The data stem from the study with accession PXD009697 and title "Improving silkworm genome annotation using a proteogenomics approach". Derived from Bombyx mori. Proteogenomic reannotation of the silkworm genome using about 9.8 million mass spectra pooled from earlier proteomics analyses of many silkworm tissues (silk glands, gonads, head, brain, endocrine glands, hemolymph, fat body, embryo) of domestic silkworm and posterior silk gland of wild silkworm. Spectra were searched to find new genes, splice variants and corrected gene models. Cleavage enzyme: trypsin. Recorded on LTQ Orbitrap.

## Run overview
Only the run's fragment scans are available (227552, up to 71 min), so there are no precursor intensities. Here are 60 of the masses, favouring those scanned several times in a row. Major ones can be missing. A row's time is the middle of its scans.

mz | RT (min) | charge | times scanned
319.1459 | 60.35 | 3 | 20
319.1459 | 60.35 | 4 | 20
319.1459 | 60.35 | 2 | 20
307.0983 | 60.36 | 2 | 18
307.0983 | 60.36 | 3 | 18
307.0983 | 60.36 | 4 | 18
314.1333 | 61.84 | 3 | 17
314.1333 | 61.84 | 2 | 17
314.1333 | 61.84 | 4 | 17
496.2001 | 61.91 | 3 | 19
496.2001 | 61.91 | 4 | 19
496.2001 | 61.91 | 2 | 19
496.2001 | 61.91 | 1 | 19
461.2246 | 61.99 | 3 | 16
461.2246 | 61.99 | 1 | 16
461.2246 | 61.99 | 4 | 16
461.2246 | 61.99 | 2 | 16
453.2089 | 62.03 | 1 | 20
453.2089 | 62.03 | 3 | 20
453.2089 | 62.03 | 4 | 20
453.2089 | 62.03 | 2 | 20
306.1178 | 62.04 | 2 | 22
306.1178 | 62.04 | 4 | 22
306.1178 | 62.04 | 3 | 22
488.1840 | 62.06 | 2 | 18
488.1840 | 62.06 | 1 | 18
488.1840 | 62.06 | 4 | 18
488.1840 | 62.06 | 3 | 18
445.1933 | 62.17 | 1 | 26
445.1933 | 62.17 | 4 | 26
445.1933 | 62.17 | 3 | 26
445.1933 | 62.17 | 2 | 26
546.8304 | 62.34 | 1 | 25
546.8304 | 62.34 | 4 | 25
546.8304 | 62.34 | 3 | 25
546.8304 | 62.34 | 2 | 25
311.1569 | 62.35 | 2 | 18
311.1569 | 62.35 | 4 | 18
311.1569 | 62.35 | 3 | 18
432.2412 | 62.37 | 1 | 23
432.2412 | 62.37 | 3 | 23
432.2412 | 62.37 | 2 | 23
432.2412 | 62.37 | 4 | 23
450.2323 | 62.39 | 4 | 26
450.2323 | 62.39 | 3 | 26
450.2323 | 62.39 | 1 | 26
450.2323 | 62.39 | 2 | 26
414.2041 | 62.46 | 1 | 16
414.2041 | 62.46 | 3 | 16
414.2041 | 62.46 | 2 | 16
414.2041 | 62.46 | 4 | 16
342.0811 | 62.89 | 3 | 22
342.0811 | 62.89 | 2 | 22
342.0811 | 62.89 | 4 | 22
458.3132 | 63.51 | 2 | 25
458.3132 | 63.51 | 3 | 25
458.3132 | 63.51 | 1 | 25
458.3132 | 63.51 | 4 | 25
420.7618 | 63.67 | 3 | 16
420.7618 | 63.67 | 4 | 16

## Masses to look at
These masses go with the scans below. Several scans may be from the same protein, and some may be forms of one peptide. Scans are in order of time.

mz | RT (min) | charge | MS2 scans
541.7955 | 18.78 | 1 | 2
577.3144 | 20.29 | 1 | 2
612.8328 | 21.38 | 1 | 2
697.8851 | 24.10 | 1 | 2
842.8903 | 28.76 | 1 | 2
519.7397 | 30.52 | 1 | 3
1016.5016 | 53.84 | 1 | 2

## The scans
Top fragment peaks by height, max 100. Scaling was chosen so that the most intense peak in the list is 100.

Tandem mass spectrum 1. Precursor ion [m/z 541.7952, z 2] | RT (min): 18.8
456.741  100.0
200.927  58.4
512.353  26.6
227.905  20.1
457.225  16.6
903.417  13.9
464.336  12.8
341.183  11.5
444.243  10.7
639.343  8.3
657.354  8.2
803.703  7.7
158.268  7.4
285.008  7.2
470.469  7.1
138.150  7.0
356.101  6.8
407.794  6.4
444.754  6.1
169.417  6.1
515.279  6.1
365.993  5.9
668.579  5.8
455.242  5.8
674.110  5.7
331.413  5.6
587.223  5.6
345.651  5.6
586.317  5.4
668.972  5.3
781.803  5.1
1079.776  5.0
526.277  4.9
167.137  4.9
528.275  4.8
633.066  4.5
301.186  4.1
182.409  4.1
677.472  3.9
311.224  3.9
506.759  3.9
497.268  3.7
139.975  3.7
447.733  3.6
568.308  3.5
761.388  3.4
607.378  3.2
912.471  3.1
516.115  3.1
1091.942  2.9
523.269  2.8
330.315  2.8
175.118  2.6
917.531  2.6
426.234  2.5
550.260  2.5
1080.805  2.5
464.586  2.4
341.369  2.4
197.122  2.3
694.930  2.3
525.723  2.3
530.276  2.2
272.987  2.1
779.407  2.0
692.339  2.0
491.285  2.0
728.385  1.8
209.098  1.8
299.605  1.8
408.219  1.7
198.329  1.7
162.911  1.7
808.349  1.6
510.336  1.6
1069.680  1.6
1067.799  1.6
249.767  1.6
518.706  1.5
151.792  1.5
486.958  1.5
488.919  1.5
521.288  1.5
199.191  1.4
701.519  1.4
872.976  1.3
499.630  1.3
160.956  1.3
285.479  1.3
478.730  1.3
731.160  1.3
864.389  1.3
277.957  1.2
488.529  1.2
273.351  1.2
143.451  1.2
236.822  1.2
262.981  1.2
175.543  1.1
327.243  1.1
Interpreted peaks: 444.24 [y4], 515.28 [y5], 586.32 [y6], 657.35 [y7], 728.39 [y8], 408.22 [y9++], 912.47 [y10], 456.74 [y10++], 426.23 [b5], 497.27 [b6], 568.31 [b7], 639.34 [b8], 447.73 [y10-H2O++]
Shortlist:
1. VAPSAAAAPAEK 99%
Source protein: 60S acidic ribosomal protein P0 (RpP0, Q5UAU1)

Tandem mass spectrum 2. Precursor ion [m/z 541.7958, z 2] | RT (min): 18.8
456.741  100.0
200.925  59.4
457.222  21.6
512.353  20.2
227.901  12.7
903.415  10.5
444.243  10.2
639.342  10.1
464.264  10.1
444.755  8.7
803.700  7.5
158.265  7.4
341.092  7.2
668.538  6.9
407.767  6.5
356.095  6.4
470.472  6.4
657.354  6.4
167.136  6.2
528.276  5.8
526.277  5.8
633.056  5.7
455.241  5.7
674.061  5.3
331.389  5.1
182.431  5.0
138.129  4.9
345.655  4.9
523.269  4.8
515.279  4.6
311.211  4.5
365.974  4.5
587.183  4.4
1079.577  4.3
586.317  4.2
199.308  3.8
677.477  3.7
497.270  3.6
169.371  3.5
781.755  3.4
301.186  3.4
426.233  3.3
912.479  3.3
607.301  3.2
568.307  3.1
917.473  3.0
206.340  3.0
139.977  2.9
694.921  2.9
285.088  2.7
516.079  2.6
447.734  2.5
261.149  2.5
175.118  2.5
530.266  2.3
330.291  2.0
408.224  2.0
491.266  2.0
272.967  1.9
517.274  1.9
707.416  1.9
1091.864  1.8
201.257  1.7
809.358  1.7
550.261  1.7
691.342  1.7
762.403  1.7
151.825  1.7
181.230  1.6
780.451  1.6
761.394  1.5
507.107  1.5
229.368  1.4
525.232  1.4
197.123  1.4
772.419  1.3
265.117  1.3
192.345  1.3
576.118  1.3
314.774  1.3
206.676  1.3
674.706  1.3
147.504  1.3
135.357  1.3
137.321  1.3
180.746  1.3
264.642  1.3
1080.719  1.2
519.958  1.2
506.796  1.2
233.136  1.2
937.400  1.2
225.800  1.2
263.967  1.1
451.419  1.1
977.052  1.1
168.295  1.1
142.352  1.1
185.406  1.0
Same precursor as scan 1 and at about the same time. Recurring here: that scan's b7, b8, y4, y5, y6, y7, y10 and y10++.
Interpreted peaks: 444.24 [y4], 515.28 [y5], 586.32 [y6], 657.35 [y7], 912.48 [y10], 456.74 [y10++], 426.23 [b5], 497.27 [b6], 568.31 [b7], 639.34 [b8], 447.73 [y10-H2O++]
Shortlist:
1. VAPSAAAAPAEK 99%
Source protein: 60S acidic ribosomal protein P0 (RpP0, Q5UAU1)

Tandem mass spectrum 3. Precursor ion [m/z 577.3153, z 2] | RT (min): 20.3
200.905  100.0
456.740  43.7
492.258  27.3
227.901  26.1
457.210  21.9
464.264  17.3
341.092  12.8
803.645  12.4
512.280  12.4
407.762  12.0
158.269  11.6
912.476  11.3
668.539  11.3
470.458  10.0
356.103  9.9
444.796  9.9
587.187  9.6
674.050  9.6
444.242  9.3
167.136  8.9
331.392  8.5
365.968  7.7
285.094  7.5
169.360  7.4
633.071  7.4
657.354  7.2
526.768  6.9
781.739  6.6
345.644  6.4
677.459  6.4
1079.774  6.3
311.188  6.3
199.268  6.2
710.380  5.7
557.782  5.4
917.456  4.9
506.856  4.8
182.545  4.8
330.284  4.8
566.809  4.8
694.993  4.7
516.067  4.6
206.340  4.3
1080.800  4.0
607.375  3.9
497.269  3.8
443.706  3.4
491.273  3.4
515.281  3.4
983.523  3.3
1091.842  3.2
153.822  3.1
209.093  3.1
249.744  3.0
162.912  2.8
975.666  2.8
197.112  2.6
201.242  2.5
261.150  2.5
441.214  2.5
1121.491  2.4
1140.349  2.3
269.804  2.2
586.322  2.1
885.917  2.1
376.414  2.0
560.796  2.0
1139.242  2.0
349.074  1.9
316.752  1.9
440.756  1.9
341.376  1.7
Compared with scan 2, the neutral mass is about 71.04 Da heavier. The peaks in common include that scan's y4, y5, y6, y7, y10 and y10++. Shifted by that mass: that scan's b5 to 497.27 (b6 here), b8 to 710.38 (b9 here).
Interpreted peaks: 444.24 [y4], 515.28 [y5], 586.32 [y6], 657.35 [y7], 912.48 [y10], 456.74 [y10++], 983.52 [y11], 492.26 [y11++], 497.27 [b6], 710.38 [b9]
Shortlist:
1. AVAPSAAAAPAEK 99%
Source protein: 60S acidic ribosomal protein P0 (RpP0, Q5UAU1)

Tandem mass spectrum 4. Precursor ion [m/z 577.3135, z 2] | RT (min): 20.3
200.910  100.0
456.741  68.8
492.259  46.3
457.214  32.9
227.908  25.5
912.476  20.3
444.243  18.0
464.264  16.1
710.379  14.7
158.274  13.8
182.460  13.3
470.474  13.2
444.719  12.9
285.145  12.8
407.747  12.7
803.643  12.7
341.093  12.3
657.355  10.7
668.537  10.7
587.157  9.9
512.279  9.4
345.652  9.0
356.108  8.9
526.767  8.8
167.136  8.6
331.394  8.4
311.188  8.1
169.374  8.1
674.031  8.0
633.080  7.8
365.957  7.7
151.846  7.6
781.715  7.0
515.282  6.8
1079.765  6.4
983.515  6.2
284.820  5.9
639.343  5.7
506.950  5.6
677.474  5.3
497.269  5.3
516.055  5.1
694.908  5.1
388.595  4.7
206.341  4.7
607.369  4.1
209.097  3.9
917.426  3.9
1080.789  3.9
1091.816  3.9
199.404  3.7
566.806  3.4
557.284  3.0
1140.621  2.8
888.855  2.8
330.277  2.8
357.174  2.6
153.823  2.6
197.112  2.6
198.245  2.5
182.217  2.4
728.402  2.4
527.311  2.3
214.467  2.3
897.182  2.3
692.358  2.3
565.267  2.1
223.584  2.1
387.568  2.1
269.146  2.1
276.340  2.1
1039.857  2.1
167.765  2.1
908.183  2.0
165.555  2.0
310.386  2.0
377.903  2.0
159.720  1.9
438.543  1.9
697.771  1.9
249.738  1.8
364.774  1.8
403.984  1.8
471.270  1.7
The same precursor as scan 3 and at about the same time. Recurring here: scan 3's b9, y4, y5, y7, y10, y10++, y11 and y11++.
Interpreted peaks: 444.24 [y4], 515.28 [y5], 657.36 [y7], 912.48 [y10], 456.74 [y10++], 983.52 [y11], 492.26 [y11++], 497.27 [b6], 639.34 [b8], 710.38 [b9]
Shortlist:
1. AVAPSAAAAPAEK 98%
Source protein: 60S acidic ribosomal protein P0 (RpP0, Q5UAU1)

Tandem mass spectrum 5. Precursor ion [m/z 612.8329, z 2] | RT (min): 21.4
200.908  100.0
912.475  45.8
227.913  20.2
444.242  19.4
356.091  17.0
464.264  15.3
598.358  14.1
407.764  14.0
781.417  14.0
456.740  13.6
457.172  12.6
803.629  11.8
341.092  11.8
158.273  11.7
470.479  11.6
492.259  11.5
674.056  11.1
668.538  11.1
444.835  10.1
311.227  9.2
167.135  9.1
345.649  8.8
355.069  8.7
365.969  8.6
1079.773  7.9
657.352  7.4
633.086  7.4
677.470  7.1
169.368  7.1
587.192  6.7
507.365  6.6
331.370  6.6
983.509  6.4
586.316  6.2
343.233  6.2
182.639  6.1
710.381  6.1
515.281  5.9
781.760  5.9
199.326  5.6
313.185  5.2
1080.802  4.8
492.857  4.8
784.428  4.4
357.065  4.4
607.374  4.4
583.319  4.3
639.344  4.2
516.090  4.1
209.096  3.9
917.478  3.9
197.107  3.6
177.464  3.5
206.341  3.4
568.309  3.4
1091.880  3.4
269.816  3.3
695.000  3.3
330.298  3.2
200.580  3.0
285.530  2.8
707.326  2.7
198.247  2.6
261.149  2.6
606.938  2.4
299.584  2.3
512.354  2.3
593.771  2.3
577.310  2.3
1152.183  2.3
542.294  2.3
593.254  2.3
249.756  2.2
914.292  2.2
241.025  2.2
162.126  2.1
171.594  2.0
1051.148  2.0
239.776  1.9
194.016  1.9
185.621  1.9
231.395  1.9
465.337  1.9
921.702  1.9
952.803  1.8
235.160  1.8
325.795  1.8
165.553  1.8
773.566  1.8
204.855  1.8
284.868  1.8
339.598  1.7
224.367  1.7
Relative to scan 3, the neutral mass is about 71.04 Da heavier. Shared peaks include that scan's y4, y5, y6, y7, y10, y10++, y11 and y11++. Moved by the same mass: that scan's b6 to 568.31 (b7 here), b9 to 781.42 (b10 here).
Interpreted peaks: 444.24 [y4], 515.28 [y5], 586.32 [y6], 657.35 [y7], 912.48 [y10], 456.74 [y10++], 983.51 [y11], 492.26 [y11++], 577.31 [y13++], 313.19 [b4], 568.31 [b7], 639.34 [b8], 710.38 [b9], 781.42 [b10]
Shortlist:
1. AAVAPSAAAAPAEK 99%
Source protein: 60S acidic ribosomal protein P0 (RpP0, Q5UAU1)

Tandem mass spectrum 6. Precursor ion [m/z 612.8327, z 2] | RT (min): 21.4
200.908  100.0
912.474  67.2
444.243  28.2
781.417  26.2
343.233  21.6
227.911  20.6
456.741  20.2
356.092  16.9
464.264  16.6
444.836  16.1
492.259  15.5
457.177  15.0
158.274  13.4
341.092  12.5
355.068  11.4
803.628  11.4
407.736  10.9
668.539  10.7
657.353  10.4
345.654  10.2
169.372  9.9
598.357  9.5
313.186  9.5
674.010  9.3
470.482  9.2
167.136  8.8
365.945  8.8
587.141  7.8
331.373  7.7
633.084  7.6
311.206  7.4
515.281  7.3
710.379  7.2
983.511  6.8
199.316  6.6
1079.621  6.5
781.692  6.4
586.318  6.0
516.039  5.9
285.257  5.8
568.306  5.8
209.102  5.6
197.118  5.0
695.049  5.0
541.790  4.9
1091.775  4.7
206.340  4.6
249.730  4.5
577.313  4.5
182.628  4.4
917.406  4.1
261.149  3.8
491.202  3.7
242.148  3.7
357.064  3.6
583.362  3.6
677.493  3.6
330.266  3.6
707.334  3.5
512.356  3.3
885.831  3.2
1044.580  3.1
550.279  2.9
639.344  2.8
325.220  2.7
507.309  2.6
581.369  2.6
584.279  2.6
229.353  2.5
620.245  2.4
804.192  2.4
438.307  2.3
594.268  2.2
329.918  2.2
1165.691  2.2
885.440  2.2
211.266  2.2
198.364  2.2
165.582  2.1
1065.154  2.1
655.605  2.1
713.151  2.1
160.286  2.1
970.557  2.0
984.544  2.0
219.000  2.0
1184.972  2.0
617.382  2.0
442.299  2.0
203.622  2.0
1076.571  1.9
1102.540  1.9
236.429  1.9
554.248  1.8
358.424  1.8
Same precursor as scan 5 and at about the same time. Shared peaks include that scan's y5, y6, y7, y10, y10++, y11, y11++ and y13++.
Interpreted peaks: 444.24 [y4], 515.28 [y5], 586.32 [y6], 657.35 [y7], 912.47 [y10], 456.74 [y10++], 983.51 [y11], 492.26 [y11++], 541.79 [y12++], 577.31 [y13++], 242.15 [b3], 313.19 [b4], 568.31 [b7], 639.34 [b8], 710.38 [b9], 781.42 [b10]
Shortlist:
1. AAVAPSAAAAPAEK 99%
Source protein: 60S acidic ribosomal protein P0 (RpP0, Q5UAU1)

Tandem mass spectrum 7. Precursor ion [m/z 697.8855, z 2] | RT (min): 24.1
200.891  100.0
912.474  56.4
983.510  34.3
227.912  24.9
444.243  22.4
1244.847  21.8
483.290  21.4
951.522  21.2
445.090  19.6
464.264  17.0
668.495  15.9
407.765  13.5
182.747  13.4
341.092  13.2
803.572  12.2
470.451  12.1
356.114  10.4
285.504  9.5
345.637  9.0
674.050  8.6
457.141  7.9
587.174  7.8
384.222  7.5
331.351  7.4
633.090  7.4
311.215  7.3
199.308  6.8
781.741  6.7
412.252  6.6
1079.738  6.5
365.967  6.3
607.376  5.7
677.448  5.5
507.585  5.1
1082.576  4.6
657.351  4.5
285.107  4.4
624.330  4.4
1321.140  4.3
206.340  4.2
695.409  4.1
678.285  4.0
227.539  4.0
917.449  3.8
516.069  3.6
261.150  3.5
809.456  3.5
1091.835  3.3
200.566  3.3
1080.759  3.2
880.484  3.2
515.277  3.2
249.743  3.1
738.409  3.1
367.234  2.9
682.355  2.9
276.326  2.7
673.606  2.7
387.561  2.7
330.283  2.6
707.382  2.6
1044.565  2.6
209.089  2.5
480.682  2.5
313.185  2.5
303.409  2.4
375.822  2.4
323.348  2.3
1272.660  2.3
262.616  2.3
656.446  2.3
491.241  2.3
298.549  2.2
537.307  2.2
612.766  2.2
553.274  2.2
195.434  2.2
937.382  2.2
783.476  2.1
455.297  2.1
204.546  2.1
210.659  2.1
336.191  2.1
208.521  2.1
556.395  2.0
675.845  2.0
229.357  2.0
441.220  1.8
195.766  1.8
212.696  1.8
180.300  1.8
Against scan 5, the neutral mass is about 170.11 Da heavier. Shared peaks include that scan's y4, y5, y7, y10 and y11. Shifted by that mass: scan 5's b4 to 483.29 (b6 here), b7 to 738.41 (b9 here), b8 to 809.46 (b10 here), b9 to 880.48 (b11 here), b10 to 951.52 (b12 here).
Interpreted peaks: 444.24 [y4], 515.28 [y5], 657.35 [y7], 912.47 [y10], 983.51 [y11], 1082.58 [y12], 313.19 [b4], 412.25 [b5], 483.29 [b6], 738.41 [b9], 809.46 [b10], 880.48 [b11], 951.52 [b12], 455.30 [a6]
Shortlist:
1. VAAAVAPSAAAAPAEK 80%
Source protein: 60S acidic ribosomal protein P0 (RpP0, Q5UAU1), if the peptide is right

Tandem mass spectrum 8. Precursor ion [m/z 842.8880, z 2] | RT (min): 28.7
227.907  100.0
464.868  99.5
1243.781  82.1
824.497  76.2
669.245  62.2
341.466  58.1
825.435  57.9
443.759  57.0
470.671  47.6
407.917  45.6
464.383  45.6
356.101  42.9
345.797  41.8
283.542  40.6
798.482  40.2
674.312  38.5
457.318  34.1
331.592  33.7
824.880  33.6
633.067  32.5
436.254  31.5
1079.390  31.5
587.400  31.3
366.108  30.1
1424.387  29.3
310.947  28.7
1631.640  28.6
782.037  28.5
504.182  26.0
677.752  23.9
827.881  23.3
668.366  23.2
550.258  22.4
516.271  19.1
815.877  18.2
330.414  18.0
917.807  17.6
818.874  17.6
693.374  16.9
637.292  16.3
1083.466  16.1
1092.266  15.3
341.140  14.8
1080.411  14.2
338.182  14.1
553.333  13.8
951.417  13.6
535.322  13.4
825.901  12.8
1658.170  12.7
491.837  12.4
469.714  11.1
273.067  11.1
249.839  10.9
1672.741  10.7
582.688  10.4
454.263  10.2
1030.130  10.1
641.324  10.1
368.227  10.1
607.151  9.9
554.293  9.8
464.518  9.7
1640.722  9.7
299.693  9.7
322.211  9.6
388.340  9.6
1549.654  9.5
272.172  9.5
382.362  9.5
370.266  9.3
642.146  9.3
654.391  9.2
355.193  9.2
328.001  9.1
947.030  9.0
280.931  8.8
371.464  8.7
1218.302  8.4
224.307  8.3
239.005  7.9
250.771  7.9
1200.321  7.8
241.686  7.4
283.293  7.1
Interpreted peaks: nothing assigned
Shortlist: no peptide assigned

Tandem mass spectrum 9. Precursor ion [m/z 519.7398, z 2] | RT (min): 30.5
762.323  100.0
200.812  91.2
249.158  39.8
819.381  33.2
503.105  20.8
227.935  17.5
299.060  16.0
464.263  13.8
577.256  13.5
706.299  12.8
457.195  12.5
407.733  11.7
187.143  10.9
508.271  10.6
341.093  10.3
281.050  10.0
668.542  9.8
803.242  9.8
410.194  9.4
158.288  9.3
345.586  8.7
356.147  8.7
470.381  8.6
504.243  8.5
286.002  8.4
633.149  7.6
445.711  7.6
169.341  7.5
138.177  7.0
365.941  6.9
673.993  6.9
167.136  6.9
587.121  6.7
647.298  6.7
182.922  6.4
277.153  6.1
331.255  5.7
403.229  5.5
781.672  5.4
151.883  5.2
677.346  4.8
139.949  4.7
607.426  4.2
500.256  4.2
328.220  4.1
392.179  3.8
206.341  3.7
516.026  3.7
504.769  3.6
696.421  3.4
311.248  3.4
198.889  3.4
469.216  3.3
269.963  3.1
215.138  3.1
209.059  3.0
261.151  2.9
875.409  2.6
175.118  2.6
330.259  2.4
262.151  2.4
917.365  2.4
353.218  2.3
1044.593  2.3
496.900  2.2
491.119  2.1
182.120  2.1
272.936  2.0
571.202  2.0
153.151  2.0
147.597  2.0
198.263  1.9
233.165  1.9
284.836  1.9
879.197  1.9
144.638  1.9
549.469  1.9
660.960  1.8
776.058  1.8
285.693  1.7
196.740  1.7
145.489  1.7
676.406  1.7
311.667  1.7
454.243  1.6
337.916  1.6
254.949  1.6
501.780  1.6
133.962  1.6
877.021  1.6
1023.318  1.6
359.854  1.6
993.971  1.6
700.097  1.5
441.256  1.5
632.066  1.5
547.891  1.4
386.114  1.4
Interpreted peaks: 175.12 [y1], 403.23 [y3], 647.30 [y5], 762.32 [y6], 875.41 [y7], 277.15 [b2], 392.18 [b3], 249.16 [a2]
Shortlist:
1. YIDEDVER 90%
Source protein: Reticulocalbin-3 (692759, Q93136)

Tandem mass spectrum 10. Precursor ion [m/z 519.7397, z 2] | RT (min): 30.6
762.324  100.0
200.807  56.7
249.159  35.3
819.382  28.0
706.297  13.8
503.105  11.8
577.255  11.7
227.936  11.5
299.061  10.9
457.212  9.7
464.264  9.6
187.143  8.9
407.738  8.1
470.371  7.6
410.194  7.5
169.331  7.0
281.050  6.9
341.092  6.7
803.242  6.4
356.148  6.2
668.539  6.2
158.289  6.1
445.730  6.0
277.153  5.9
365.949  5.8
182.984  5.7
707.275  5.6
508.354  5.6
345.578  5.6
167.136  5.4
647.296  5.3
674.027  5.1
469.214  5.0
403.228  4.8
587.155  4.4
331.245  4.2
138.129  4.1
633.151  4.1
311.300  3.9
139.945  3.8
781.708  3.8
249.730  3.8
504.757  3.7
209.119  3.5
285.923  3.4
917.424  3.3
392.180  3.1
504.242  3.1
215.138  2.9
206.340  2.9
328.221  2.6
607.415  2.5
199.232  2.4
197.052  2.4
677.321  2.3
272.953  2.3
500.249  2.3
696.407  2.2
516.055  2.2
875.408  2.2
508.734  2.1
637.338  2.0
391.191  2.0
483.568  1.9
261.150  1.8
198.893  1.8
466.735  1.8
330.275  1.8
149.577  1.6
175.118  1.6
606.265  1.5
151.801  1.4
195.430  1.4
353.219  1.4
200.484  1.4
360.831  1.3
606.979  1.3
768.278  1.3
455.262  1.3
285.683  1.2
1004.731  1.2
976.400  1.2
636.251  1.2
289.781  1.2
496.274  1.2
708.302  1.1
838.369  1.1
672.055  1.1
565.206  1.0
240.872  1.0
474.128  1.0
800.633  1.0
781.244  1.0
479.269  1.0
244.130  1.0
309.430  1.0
Interpreted peaks: 175.12 [y1], 403.23 [y3], 647.30 [y5], 762.32 [y6], 875.41 [y7], 277.15 [b2], 392.18 [b3], 636.25 [b5], 500.25 [y4-H2O], 249.16 [a2]
Shortlist:
1. YIDEDVER 30%
Source protein: Reticulocalbin-3 (692759, Q93136), if the peptide is right

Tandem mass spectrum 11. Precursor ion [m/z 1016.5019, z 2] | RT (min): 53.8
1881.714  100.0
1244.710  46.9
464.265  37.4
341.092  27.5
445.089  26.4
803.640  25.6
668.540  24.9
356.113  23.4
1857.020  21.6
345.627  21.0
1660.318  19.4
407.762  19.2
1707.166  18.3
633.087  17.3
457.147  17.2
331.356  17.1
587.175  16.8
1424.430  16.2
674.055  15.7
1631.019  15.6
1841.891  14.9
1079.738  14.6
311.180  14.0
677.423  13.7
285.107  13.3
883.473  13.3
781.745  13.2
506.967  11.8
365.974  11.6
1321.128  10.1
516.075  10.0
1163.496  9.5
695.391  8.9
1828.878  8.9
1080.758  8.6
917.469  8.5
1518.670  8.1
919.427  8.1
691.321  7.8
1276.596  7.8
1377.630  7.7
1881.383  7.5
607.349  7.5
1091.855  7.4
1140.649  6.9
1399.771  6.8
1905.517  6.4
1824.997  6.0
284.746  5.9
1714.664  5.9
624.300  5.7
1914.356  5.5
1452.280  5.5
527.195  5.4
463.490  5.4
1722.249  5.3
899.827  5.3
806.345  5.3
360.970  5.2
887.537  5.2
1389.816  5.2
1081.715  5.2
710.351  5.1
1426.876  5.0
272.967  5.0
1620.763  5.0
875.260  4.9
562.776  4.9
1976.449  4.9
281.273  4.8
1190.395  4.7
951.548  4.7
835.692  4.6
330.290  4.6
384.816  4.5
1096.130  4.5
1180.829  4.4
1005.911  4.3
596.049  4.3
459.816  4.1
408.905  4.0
Interpreted peaks: nothing assigned
Shortlist: not identified

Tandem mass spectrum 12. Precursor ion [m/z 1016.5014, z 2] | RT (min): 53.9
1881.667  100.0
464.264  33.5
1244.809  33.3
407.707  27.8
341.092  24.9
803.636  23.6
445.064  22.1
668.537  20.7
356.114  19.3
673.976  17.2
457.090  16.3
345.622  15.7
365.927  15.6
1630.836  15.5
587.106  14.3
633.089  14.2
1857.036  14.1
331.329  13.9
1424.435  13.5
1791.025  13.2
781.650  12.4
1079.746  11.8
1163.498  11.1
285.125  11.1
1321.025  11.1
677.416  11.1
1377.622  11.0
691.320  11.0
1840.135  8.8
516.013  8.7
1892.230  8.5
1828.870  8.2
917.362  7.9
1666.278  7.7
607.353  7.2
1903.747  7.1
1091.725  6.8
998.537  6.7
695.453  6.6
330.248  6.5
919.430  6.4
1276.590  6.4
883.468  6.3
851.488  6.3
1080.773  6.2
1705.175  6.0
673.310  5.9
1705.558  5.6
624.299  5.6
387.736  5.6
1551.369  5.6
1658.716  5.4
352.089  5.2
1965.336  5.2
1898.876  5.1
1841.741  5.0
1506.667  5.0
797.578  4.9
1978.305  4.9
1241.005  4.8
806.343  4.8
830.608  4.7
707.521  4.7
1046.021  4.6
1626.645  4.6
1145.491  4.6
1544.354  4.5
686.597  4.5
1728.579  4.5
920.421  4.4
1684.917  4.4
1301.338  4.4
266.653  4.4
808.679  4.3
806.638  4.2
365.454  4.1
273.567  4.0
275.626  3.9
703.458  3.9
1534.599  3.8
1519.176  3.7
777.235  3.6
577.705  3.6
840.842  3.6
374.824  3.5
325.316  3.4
Interpreted peaks: 691.32 [y6], 806.34 [y7], 919.43 [y8], 1163.50 [y10], 1276.59 [y11], 1377.62 [y12], 1506.67 [y13], 998.54 [b9], 1828.87 [b16], 673.31 [y6-H2O], 1145.49 [y10-H2O], 851.49 [b8-H2O]
Shortlist:
1. DVVVLETLEDIDKDQ[+0.9840]DGK 60%
Source protein: Reticulocalbin-3 (692759, Q93136), if the peptide is right

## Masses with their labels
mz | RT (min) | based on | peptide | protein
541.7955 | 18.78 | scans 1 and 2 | VAPSAAAAPAEK | RpP0
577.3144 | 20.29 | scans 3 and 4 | AVAPSAAAAPAEK | RpP0
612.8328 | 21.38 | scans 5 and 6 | AAVAPSAAAAPAEK | RpP0
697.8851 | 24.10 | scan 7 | VAAAVAPSAAAAPAEK (uncertain) | RpP0, if the peptide is right
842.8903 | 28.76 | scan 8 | unlabelled | -
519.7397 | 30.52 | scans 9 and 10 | YIDEDVER | Reticulocalbin-3 (Q93136)
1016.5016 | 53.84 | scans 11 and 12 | DVVVLETLEDIDKDQ[+0.9840]DGK (uncertain) | Reticulocalbin-3 (Q93136), if the peptide is right

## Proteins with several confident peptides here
- Scans 1, 2, 3, 4, 5 and 6: 3 peptides of 60S acidic ribosomal protein P0 (RpP0, Q5UAU1). These scans cover residues 280-293 of its 316 residues. Scan 7 may belong here too.